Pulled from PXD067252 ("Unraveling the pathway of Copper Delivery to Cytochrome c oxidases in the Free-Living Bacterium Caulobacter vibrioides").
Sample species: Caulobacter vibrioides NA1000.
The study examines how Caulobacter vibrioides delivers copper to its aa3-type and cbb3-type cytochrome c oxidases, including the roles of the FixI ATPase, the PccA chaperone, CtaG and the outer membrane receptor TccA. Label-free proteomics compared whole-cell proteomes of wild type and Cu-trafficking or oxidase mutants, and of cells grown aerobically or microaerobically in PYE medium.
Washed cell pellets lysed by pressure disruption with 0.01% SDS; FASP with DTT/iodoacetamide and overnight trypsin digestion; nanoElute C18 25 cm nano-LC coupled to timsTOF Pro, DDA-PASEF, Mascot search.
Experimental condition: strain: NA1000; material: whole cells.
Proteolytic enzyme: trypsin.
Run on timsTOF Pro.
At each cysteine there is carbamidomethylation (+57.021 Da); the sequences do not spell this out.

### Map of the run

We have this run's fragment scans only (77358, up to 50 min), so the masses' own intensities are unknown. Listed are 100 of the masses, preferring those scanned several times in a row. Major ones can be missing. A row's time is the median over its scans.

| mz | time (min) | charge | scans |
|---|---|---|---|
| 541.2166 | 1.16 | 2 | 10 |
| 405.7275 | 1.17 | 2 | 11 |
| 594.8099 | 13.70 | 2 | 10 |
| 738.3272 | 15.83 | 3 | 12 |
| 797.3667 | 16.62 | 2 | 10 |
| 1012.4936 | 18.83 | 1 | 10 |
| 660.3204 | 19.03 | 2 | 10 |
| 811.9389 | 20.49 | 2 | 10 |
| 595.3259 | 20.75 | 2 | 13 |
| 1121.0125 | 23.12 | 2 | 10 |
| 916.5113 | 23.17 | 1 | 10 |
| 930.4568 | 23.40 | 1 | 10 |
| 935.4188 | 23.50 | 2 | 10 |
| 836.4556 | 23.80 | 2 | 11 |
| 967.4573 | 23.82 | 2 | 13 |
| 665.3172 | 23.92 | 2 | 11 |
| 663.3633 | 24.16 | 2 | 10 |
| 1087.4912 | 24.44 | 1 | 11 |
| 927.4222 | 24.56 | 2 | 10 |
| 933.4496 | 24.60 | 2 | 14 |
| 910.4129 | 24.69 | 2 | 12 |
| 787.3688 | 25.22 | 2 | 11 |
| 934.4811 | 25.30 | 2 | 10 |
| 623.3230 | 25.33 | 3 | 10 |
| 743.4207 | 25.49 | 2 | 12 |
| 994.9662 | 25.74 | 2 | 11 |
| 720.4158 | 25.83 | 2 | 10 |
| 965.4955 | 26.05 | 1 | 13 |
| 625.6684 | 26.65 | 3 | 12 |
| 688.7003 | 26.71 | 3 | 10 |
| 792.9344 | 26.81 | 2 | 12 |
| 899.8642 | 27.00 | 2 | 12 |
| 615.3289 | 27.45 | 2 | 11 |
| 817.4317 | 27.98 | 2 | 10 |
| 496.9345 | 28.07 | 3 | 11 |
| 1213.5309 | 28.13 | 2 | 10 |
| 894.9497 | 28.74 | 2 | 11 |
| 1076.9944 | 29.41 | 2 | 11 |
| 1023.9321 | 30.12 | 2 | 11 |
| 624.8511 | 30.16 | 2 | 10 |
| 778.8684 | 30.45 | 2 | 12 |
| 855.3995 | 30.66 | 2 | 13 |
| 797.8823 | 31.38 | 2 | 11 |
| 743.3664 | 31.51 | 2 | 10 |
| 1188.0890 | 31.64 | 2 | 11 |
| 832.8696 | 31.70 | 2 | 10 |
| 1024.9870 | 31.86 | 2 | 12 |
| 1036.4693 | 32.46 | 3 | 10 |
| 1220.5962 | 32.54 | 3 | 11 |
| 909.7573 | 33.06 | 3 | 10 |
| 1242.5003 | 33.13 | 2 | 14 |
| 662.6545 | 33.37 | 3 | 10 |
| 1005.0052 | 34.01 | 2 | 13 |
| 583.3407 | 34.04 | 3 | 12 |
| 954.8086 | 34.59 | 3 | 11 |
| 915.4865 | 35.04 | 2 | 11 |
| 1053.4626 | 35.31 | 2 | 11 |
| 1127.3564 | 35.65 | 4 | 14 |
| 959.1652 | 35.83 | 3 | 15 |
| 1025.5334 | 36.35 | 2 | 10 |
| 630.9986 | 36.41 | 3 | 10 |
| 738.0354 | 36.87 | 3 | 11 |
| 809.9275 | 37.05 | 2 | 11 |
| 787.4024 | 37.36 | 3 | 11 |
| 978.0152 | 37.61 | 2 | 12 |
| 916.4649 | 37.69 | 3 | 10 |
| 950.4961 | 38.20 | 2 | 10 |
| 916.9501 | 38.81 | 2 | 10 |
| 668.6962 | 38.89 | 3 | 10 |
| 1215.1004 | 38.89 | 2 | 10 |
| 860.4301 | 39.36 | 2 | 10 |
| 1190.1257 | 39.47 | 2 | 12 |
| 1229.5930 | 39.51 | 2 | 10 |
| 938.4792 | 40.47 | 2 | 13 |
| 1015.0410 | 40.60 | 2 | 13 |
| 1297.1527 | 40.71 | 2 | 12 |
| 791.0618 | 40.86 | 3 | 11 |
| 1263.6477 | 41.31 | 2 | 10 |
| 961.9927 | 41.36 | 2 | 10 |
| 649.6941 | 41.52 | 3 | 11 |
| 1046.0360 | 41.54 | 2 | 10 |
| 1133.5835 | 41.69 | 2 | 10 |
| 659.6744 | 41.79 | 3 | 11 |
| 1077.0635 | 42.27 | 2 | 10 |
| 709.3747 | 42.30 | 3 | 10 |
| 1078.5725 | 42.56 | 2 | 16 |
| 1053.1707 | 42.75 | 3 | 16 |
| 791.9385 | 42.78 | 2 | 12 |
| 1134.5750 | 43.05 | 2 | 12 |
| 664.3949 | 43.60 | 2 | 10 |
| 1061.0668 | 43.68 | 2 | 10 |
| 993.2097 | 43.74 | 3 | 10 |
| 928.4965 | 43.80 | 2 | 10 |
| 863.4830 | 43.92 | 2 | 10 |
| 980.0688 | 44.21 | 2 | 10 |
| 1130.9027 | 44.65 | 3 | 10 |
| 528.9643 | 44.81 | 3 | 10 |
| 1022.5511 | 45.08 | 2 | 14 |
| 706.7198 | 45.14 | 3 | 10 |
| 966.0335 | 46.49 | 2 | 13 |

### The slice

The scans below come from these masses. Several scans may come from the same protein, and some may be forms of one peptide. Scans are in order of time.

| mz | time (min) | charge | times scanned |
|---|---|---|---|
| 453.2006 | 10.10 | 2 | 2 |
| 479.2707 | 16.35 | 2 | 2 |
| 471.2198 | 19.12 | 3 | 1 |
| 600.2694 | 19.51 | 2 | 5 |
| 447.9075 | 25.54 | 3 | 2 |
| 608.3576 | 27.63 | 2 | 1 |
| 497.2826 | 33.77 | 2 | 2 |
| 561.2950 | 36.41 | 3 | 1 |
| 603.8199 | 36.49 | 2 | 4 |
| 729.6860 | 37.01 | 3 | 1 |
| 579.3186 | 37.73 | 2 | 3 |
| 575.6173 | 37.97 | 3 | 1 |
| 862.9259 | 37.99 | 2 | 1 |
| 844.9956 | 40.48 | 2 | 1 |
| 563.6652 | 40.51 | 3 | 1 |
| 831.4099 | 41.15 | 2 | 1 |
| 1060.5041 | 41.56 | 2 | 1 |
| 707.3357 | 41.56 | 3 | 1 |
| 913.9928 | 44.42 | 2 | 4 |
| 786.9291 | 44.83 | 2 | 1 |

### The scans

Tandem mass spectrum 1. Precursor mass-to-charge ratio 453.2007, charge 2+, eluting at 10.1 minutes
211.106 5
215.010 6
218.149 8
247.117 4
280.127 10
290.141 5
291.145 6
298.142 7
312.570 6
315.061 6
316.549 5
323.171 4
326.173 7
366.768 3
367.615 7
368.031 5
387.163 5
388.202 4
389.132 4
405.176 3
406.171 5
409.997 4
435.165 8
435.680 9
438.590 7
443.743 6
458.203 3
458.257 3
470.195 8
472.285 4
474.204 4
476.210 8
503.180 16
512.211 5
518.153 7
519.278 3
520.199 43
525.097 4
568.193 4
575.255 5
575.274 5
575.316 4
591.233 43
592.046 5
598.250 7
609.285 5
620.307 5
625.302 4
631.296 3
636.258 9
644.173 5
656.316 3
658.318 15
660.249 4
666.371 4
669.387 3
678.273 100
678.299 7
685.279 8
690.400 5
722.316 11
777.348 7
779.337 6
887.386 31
What it could be: {"QVSADDDR": "99%"}
Protein: Polyisoprenylphosphate hexose-1-phosphotransferase hfsE (hfsE, A0A0H3CAU6)
Annotation: 290.141 (y2) | 405.176 (y3) | 520.199 (y4) | 591.233 (y5) | 678.273 (y6) | 777.348 (y7) | 387.163 (y3-H2O) | 503.180 (y4-NH3) | 660.249 (y6-H2O) | 211.106 (b2-NH3) | 298.142 (b3-NH3) | 598.250 (b6-H2O) | 389.132 (internal SADD)

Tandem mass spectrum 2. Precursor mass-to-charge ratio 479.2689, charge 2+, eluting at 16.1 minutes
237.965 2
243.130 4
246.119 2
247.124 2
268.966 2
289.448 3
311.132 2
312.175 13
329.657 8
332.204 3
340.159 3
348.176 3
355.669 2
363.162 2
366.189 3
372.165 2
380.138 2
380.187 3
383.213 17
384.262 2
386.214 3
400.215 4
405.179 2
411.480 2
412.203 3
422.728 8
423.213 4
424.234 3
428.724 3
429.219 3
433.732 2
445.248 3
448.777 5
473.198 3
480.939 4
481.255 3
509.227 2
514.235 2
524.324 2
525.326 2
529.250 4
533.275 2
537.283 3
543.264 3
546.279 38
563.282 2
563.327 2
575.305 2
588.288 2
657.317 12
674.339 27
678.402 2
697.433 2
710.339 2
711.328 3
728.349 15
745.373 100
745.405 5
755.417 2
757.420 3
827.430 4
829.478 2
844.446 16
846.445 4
What it could be: {"LVAQYAHR": "99%"}
Protein: Polyisoprenylphosphate hexose-1-phosphotransferase hfsE (hfsE, A0A0H3CAU6)
Annotation: 312.175 (y2) | 383.213 (y3) | 546.279 (y4) | 674.339 (y5) | 745.373 (y6) | 844.446 (y7) | 422.728 (y7++) | 366.189 (y3-NH3) | 529.250 (y4-NH3) | 657.317 (y5-NH3) | 728.349 (y6-NH3) | 827.430 (y7-NH3) | 372.165 (internal YAH)

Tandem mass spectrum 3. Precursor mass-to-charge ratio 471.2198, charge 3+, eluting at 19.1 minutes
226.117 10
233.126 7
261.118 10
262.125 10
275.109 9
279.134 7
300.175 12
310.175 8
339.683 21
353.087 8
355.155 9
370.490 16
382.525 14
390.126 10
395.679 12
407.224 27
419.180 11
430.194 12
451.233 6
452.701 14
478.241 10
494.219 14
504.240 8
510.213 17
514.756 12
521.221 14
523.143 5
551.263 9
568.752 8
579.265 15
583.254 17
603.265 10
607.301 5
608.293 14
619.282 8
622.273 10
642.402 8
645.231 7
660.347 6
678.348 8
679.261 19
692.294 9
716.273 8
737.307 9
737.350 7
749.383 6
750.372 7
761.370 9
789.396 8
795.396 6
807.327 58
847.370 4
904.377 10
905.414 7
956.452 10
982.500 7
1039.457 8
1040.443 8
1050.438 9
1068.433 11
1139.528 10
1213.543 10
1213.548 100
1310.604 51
What it could be: {"TPGAEYDRDPYK": "99%"}
Protein: Uncharacterized protein (CCNA_02565, A0A0H3CAU9)
Annotation: 310.175 (y2) | 407.224 (y3) | 678.348 (y5) | 339.683 (y5++) | 956.452 (y7) | 1213.548 (y10) | 1310.604 (y11) | 619.282 (b6) | 504.240 (y4-H2O) | 660.347 (y5-H2O) | 494.219 (b9-H2O++) | 226.117 (internal PGA)

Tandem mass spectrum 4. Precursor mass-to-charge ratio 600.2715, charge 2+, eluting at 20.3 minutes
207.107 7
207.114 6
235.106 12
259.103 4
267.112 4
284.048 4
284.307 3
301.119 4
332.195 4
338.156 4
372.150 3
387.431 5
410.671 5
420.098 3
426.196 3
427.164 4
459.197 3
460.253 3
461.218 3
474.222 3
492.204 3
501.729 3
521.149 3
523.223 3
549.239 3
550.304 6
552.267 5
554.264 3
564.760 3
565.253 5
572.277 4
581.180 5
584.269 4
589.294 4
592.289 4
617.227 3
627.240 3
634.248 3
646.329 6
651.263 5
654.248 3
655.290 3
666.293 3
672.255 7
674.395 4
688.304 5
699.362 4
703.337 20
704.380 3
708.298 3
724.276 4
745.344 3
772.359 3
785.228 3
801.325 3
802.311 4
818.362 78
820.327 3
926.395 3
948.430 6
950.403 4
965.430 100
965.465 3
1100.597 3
What it could be: no peptide assigned

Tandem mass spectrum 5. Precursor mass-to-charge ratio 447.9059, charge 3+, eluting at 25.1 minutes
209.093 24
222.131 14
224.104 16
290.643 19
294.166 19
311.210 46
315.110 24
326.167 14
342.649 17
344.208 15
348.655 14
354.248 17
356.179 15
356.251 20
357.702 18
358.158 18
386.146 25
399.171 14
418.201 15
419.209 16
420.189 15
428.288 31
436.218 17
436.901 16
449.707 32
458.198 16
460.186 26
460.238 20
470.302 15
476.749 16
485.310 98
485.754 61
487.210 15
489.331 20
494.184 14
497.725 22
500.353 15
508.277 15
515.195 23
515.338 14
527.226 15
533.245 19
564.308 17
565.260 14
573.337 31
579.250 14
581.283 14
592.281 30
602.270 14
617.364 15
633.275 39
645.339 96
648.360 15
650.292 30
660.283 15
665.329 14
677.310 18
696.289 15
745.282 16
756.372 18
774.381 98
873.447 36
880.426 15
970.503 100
What it could be: {"WGKPVECGPALK": "99%"}
Protein: Ferritin-like superfamily protein (CCNA_03593, A0A0H3CDI1)
Annotation: 428.288 (y4) | 485.310 (y5) | 645.339 (y6) | 774.381 (y7) | 873.447 (y8) | 970.503 (y9) | 485.754 (y9++) | 756.372 (y7-H2O) | 476.749 (y9-H2O++) | 497.725 (b9-NH3++) | 533.245 (b10-NH3++) | 344.208 (a3) | 315.110 (internal CGP) | 386.146 (internal CGPA)

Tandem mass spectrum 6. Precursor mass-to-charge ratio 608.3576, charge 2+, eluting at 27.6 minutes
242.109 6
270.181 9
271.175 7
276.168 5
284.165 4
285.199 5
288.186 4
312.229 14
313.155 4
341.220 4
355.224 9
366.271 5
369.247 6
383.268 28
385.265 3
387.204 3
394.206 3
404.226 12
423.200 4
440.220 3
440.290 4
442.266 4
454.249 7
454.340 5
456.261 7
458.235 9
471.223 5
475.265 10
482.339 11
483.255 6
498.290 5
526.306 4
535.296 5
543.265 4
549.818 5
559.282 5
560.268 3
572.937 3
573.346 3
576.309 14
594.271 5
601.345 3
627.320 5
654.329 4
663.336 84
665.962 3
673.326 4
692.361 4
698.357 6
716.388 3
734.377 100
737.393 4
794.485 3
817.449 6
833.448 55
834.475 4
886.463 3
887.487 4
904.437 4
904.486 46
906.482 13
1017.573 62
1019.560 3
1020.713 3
What it could be: {"VVIAVASTAQTR": "99%"}
Protein: Polyisoprenylphosphate hexose-1-phosphotransferase hfsE (hfsE, A0A0H3CAU6)
Annotation: 276.168 (y2) | 404.226 (y3) | 475.265 (y4) | 576.309 (y5) | 663.336 (y6) | 734.377 (y7) | 833.448 (y8) | 904.486 (y9) | 1017.573 (y10) | 312.229 (b3) | 383.268 (b4) | 482.339 (b5) | 387.204 (y3-NH3) | 458.235 (y4-NH3) | 559.282 (y5-NH3) | 886.463 (y9-H2O) | 549.818 (y11-H2O++) | 794.485 (b9-H2O) | 454.340 (a5)

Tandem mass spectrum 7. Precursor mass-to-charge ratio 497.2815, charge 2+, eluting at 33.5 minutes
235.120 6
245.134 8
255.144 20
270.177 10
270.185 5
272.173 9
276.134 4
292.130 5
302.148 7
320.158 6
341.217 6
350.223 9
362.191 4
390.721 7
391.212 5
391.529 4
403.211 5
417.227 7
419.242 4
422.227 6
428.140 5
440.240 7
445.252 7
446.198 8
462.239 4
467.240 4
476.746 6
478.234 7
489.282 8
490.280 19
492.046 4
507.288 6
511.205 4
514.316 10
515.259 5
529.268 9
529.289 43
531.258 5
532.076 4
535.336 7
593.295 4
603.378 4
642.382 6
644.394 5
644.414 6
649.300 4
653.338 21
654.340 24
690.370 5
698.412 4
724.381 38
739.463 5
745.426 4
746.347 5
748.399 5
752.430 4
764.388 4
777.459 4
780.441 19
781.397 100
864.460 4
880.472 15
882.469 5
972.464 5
What it could be: {"LVGAYAFPR": "99%"}
Protein: Polyisoprenylphosphate hexose-1-phosphotransferase hfsE (hfsE, A0A0H3CAU6)
Annotation: 272.173 (y2) | 419.242 (y3) | 490.280 (y4) | 653.338 (y5) | 724.381 (y6) | 781.397 (y7) | 880.472 (y8) | 270.185 (b3) | 341.217 (b4) | 255.144 (y2-NH3) | 292.130 (internal GAY)

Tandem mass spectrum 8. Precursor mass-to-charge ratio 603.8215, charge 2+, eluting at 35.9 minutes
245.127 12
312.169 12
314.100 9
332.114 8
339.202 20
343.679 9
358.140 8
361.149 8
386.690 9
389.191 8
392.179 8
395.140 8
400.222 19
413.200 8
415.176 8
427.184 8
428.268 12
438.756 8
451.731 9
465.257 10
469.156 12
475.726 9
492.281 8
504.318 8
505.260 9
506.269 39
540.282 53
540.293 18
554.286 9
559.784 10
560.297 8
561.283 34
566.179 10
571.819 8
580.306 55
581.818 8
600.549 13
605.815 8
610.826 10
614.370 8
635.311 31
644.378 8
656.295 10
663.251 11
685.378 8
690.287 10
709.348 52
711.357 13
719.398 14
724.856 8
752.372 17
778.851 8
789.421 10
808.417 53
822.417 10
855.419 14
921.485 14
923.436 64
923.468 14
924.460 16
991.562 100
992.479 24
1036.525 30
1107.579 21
What it could be: {"VALDVEYIER": "99%"}
Protein: Polyisoprenylphosphate hexose-1-phosphotransferase hfsE (hfsE, A0A0H3CAU6)
Annotation: 580.306 (y4) | 709.348 (y5) | 808.417 (y6) | 923.436 (y7) | 1036.525 (y8) | 554.286 (y9++) | 400.222 (y3-NH3) | 392.179 (internal VEY) | 505.260 (internal VEYI)

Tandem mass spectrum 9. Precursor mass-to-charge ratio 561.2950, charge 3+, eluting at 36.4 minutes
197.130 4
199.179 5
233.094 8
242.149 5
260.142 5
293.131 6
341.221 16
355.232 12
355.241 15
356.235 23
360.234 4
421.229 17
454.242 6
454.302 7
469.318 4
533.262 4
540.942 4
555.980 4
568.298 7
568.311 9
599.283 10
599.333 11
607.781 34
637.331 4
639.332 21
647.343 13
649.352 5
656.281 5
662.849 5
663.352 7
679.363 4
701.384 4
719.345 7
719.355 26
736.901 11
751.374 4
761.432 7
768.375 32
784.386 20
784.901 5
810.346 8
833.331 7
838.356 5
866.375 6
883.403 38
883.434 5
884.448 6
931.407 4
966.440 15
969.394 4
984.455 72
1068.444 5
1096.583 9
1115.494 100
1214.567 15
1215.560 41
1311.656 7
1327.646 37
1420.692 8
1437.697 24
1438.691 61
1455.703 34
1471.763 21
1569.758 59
What it could be: {"LLQLVMTDEAFHHK": "99%"}
Protein: Ferritin-like superfamily protein (CCNA_03593, A0A0H3CDI1)
Annotation: 421.229 (y3) | 568.298 (y4) | 639.332 (y5) | 768.375 (y6) | 883.403 (y7) | 984.455 (y8) | 1115.494 (y9) | 1214.567 (y10) | 607.781 (y10++) | 1327.646 (y11) | 1455.703 (y12) | 784.901 (y13++) | 355.232 (b3) | 866.375 (y7-NH3) | 966.440 (y8-H2O) | 599.283 (y10-NH3++) | 1437.697 (y12-H2O) | 1438.691 (y12-NH3) | 719.355 (y12-H2O++) | 1096.583 (b10-H2O) | 199.179 (a2) | 233.094 (internal MT) | 242.149 (internal LQ) | 454.302 (internal LQLV)

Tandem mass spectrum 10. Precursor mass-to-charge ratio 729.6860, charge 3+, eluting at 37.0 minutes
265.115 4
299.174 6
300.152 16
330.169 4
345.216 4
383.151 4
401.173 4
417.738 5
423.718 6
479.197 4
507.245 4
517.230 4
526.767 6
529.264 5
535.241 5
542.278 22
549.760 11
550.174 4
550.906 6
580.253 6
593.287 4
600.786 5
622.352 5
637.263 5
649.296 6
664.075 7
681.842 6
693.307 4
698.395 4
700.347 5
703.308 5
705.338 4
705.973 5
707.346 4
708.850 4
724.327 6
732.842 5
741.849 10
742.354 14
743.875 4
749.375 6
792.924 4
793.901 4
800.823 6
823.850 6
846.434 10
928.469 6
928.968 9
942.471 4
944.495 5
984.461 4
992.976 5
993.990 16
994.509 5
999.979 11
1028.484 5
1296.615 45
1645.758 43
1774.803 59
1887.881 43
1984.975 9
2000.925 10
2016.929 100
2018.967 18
What it could be: {"AVEIEYWPTHDPTLTDGSR": "99%"}
Protein: Arsenate reductase (CCNA_02429, A0A0H3CC27)
Annotation: 535.241 (y5) | 749.375 (y7) | 846.434 (y8) | 423.718 (y8++) | 549.760 (y10++) | 1296.615 (y12) | 741.849 (y13++) | 1645.758 (y14) | 1774.803 (y15) | 1887.881 (y16) | 2016.929 (y17) | 300.152 (b3) | 542.278 (b5) | 705.338 (b6) | 517.230 (y5-H2O) | 732.842 (y13-H2O++) | 649.296 (internal PTHDPT) | 742.354 (y13++ isotope)

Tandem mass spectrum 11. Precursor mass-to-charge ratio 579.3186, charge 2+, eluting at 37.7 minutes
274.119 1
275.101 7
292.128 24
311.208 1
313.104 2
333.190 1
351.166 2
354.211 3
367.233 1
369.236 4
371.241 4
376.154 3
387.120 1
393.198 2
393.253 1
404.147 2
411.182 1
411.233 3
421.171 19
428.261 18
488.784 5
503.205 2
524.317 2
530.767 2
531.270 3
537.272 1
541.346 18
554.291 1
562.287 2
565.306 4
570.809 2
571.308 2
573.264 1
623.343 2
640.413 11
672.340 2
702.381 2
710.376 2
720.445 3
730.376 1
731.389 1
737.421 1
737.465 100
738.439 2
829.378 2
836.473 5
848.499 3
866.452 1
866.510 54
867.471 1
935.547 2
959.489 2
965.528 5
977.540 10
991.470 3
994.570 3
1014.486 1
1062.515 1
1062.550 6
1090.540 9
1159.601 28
What it could be: no peptide assigned

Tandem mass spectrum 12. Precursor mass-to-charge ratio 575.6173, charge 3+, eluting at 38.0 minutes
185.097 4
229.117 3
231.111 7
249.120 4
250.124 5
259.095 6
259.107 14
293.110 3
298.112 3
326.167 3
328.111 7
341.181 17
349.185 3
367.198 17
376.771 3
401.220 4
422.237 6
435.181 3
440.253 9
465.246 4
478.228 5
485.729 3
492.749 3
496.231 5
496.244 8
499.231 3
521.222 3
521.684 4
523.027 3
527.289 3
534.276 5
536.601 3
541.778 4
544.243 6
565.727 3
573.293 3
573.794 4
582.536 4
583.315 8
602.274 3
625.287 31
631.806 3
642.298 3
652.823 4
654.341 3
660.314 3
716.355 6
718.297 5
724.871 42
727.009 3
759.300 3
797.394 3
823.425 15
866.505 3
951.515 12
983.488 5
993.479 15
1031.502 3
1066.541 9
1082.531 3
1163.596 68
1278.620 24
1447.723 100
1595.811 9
What it could be: {"EFGLDPDKVVEEYGK": "99%"}
Protein: Ferritin-like superfamily protein (CCNA_03593, A0A0H3CDI1)
Annotation: 367.198 (y3) | 496.244 (y4) | 625.287 (y5) | 823.425 (y7) | 951.515 (y8) | 1066.541 (y9) | 1163.596 (y10) | 1278.620 (y11) | 724.871 (y13++) | 1595.811 (y14) | 478.228 (y4-H2O) | 573.293 (y10-H2O++) | 573.794 (y10-NH3++) | 716.355 (y13-NH3++) | 259.107 (b2-H2O) | 544.243 (b5-H2O) | 983.488 (b9-H2O) | 541.778 (b10-H2O++) | 249.120 (a2) | 229.117 (internal LD) | 259.095 (internal EE) | 341.181 (internal PDK) | 440.253 (internal PDKV)

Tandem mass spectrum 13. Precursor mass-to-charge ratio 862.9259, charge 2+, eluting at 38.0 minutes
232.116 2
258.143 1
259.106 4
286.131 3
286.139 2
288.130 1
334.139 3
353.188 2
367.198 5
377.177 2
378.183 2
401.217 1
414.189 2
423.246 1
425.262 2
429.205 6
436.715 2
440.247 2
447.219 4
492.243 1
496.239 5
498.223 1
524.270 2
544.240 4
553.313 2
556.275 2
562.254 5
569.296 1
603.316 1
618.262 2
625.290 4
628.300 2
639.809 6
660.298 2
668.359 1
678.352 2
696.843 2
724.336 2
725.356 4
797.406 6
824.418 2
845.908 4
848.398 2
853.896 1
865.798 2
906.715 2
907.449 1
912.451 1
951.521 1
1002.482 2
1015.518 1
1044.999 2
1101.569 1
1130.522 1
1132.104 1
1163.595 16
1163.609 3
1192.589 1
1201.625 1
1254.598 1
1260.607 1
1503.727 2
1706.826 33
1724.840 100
The same neutral mass as scan 12, at another charge and at about the same time. Shared peaks include that scan's y3, y4, y5, y8 and y10.
What it could be: {"EFGLDPDKVVEEYGK": "99%"}
Protein: Ferritin-like superfamily protein (CCNA_03593, A0A0H3CDI1)
Annotation: 367.198 (y3) | 496.239 (y4) | 625.290 (y5) | 951.521 (y8) | 1163.595 (y10) | 639.809 (y11++) | 334.139 (b3) | 447.219 (b4) | 562.254 (b5) | 1260.607 (y11-H2O) | 259.106 (b2-H2O) | 429.205 (b4-H2O) | 544.240 (b5-H2O) | 492.243 (b9-H2O++) | 1503.727 (b13-H2O) | 1724.840 (precursor) | 286.139 (internal GLD) | 668.359 (internal PDKVVE)

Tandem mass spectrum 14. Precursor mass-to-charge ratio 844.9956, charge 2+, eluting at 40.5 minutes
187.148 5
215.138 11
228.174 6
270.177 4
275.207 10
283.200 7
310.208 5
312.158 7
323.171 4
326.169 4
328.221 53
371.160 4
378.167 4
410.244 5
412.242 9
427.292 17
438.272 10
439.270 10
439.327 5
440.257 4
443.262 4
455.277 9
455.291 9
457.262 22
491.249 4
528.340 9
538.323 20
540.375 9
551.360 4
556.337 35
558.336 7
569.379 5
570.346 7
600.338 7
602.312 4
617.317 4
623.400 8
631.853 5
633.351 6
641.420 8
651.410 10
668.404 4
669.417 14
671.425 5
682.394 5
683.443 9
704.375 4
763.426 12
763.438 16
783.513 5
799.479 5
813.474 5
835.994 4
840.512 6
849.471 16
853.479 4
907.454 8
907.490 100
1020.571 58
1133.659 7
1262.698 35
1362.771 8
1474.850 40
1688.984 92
What it could be: {"TLLVEIIGSPEVYKK": "99%"}
Protein: Ferritin-like superfamily protein (CCNA_03593, A0A0H3CDI1)
Annotation: 275.207 (y2) | 438.272 (y3) | 763.438 (y6) | 907.490 (y8) | 1020.571 (y9) | 1133.659 (y10) | 1262.698 (y11) | 631.853 (y11++) | 1474.850 (y13) | 215.138 (b2) | 328.221 (b3) | 427.292 (b4) | 556.337 (b5) | 669.417 (b6) | 310.208 (b3-H2O) | 538.323 (b5-H2O) | 651.410 (b6-H2O) | 763.426 (b14-NH3++) | 528.340 (a5) | 641.420 (a6) | 835.994 (precursor-H2O++) | 1688.984 (precursor) | 326.169 (internal PEV)

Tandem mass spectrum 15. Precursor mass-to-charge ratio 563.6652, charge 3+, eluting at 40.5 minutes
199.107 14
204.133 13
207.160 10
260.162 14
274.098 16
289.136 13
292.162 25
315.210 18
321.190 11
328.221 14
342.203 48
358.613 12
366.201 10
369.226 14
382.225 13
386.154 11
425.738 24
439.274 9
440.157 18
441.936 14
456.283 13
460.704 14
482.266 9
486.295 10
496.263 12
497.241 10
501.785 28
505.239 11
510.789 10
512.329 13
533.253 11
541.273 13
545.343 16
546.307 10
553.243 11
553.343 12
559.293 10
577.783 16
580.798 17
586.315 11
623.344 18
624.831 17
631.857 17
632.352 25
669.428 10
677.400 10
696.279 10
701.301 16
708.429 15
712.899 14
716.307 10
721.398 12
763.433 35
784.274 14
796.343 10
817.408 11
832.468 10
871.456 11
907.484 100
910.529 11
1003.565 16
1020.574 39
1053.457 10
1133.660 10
Same neutral mass as scan 14, at another charge and at about the same time. Recurring here: scan 14's b3, b6, y6, y8, y9, y10 and y11++.
What it could be: {"TLLVEIIGSPEVYKK": "99%"}
Protein: Ferritin-like superfamily protein (CCNA_03593, A0A0H3CDI1)
Annotation: 763.433 (y6) | 382.225 (y6++) | 425.738 (y7++) | 907.484 (y8) | 1020.574 (y9) | 510.789 (y9++) | 1133.660 (y10) | 631.857 (y11++) | 328.221 (b3) | 669.428 (b6) | 832.468 (y7-H2O) | 1003.565 (y9-NH3) | 501.785 (y9-H2O++) | 623.344 (y11-NH3++) | 342.203 (internal LVE)

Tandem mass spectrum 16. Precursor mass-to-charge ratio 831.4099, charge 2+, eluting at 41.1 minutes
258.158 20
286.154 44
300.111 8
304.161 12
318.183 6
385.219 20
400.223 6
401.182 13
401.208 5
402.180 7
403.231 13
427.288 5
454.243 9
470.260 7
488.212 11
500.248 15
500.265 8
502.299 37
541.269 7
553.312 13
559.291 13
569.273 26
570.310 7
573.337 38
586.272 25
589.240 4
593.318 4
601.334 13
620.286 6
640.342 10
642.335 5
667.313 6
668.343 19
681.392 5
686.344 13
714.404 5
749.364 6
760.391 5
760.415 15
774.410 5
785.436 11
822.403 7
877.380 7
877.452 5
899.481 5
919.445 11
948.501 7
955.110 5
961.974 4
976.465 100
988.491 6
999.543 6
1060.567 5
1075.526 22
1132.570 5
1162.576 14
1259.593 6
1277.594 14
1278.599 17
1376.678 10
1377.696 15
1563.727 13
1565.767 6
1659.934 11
What it could be: {"VWVDSVGCWAVVER": "99%"}
Protein: Uncharacterized protein (CCNA_02565, A0A0H3CAU9)
Annotation: 304.161 (y2) | 403.231 (y3) | 502.299 (y4) | 573.337 (y5) | 919.445 (y7) | 976.465 (y8) | 1075.526 (y9) | 1162.576 (y10) | 1277.594 (y11) | 1376.678 (y12) | 286.154 (b2) | 385.219 (b3) | 500.248 (b4) | 686.344 (b6) | 1259.593 (b11) | 569.273 (b5-H2O) | 668.343 (b6-H2O) | 258.158 (a2) | 822.403 (precursor-H2O++) | 401.182 (internal WVD) | 488.212 (internal WVDS) | 1278.599 (y11 isotope)

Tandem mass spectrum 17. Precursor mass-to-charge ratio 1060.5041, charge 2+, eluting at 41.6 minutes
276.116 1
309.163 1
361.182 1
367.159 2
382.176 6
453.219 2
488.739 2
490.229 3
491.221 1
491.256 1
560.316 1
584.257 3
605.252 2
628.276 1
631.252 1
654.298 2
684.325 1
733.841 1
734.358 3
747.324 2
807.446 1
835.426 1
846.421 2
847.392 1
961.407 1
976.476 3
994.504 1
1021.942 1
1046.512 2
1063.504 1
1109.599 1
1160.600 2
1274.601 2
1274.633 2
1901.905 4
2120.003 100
What it could be: {"AFYAMYVDLAELKDEGER": "99%"}
Protein: Ferritin-like superfamily protein (CCNA_03593, A0A0H3CDI1)
Annotation: 361.182 (y3) | 490.229 (y4) | 605.252 (y5) | 846.421 (y7) | 1046.512 (y9) | 1274.633 (y11) | 1901.905 (y16) | 382.176 (b3) | 453.219 (b4) | 584.257 (b5) | 747.324 (b6) | 961.407 (b8) | 1274.601 (b11) | 2120.003 (precursor)

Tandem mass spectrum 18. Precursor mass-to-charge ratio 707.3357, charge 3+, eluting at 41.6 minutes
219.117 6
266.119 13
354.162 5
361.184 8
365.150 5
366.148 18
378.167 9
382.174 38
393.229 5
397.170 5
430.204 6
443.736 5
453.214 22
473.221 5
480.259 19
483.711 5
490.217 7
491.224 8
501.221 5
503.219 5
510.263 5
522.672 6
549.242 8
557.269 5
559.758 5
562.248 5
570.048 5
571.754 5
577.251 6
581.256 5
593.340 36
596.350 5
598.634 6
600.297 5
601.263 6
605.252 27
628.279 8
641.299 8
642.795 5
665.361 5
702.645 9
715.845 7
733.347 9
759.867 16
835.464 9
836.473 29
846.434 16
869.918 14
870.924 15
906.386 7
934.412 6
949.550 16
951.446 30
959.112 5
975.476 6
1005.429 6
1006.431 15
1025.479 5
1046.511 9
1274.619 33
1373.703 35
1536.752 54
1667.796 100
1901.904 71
Same neutral mass as scan 17, in a different charge state and at about the same time. Recurring here: scan 17's b4, y3, y4, y5, y7, y9, y11 and y16.
What it could be: {"AFYAMYVDLAELKDEGER": "99%"}
Protein: Ferritin-like superfamily protein (CCNA_03593, A0A0H3CDI1)
Annotation: 361.184 (y3) | 490.217 (y4) | 605.252 (y5) | 733.347 (y6) | 846.434 (y7) | 975.476 (y8) | 1046.511 (y9) | 1274.619 (y11) | 1373.703 (y12) | 1536.752 (y13) | 1667.796 (y14) | 869.918 (y15++) | 1901.904 (y16) | 951.446 (y16++) | 382.174 (b3) | 453.214 (b4) | 759.867 (y13-H2O++) | 366.148 (internal YAM) | 378.167 (internal YVD)

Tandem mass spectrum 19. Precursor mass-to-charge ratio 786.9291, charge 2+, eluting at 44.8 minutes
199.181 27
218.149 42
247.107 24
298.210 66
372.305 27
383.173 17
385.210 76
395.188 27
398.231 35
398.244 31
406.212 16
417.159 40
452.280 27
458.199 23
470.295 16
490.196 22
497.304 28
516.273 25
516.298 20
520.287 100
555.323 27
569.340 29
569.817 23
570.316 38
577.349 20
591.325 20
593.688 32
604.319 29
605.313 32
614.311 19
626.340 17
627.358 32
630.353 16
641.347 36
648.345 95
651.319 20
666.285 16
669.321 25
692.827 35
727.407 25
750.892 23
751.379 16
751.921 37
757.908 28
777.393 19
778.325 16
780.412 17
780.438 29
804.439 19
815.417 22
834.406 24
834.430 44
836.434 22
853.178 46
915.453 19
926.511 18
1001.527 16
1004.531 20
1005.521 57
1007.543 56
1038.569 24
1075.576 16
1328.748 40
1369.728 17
What it could be: {"AALLEAGLWGAPTFR": "98%"}
Protein: 2-hydroxychromene-2-carboxylate isomerase (CCNA_01229, A0A0H3C6V0)
Annotation: 520.287 (y4) | 591.325 (y5) | 648.345 (y6) | 834.430 (y7) | 1004.531 (y9) | 1075.576 (y10) | 569.340 (b6) | 626.340 (b7) | 406.212 (y3-NH3)

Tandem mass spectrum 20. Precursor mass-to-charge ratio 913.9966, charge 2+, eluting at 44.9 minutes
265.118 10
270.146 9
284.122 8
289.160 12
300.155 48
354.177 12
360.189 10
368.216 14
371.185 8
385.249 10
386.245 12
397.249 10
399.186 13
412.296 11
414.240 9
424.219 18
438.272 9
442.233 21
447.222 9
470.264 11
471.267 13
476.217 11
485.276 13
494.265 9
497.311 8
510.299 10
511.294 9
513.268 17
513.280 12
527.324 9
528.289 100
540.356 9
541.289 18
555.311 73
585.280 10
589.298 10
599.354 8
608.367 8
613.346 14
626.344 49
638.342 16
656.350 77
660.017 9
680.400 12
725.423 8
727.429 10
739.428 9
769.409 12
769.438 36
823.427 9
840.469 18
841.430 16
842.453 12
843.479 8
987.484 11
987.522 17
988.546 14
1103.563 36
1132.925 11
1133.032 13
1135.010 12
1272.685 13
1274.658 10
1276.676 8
What it could be: {"AALADLAVDFAIQPAANR": "99%"}
Protein: Phosphoserine phosphatase (CCNA_02182, A0A0H3C974)
Annotation: 289.160 (y2) | 528.289 (y5) | 656.350 (y6) | 769.438 (y7) | 840.469 (y8) | 494.265 (y9++) | 1272.685 (y12) | 442.233 (b5) | 555.311 (b6) | 626.344 (b7) | 725.423 (b8) | 987.522 (b10) | 823.427 (y8-NH3) | 424.219 (b5-H2O) | 527.324 (a6) | 300.155 (internal LAD) | 354.177 (internal PAAN) | 447.222 (internal DFAI)

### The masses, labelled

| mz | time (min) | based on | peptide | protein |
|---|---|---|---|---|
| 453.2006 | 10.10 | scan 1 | QVSADDDR | hfsE |
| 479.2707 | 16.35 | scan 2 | LVAQYAHR | hfsE |
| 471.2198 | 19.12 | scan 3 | TPGAEYDRDPYK | Uncharacterized protein (A0A0H3CAU9) |
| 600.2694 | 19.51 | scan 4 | unknown | - |
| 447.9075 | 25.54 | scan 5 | WGKPVECGPALK | Ferritin-like superfamily protein (A0A0H3CDI1) |
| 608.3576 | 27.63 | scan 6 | VVIAVASTAQTR | hfsE |
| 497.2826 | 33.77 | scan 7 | LVGAYAFPR | hfsE |
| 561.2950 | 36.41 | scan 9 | LLQLVMTDEAFHHK | Ferritin-like superfamily protein (A0A0H3CDI1) |
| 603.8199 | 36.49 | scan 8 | VALDVEYIER | hfsE |
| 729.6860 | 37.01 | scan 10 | AVEIEYWPTHDPTLTDGSR | Arsenate reductase (A0A0H3CC27) |
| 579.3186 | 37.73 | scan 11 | unknown | - |
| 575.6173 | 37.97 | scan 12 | EFGLDPDKVVEEYGK | Ferritin-like superfamily protein (A0A0H3CDI1) |
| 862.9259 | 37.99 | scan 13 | EFGLDPDKVVEEYGK | Ferritin-like superfamily protein (A0A0H3CDI1) |
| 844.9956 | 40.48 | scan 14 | TLLVEIIGSPEVYKK | Ferritin-like superfamily protein (A0A0H3CDI1) |
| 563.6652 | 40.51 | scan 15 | TLLVEIIGSPEVYKK | Ferritin-like superfamily protein (A0A0H3CDI1) |
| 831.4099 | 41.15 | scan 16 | VWVDSVGCWAVVER | Uncharacterized protein (A0A0H3CAU9) |
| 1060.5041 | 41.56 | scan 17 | AFYAMYVDLAELKDEGER | Ferritin-like superfamily protein (A0A0H3CDI1) |
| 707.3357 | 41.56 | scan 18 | AFYAMYVDLAELKDEGER | Ferritin-like superfamily protein (A0A0H3CDI1) |
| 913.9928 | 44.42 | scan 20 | AALADLAVDFAIQPAANR | Phosphoserine phosphatase (A0A0H3C974) |
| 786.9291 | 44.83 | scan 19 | AALLEAGLWGAPTFR | 2-hydroxychromene-2-carboxylate isomerase (A0A0H3C6V0) |

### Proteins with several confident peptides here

- Scans 1, 2, 6, 7 and 8: 5 peptides of Polyisoprenylphosphate hexose-1-phosphotransferase hfsE (hfsE, A0A0H3CAU6). These scans cover residues 98-106, 240-251, 374-381, 430-437 and 467-476 of its 501 residues.
- Scans 3 and 16: 2 peptides of Uncharacterized protein (CCNA_02565, A0A0H3CAU9). These scans cover residues 12-25 and 111-122 of its 183 residues.
- Scans 5, 9, 12, 13, 14, 15, 17 and 18: 5 peptides of Ferritin-like superfamily protein (CCNA_03593, A0A0H3CDI1). These scans cover residues 157-183, 214-227, 275-289 and 326-343 of its 375 residues.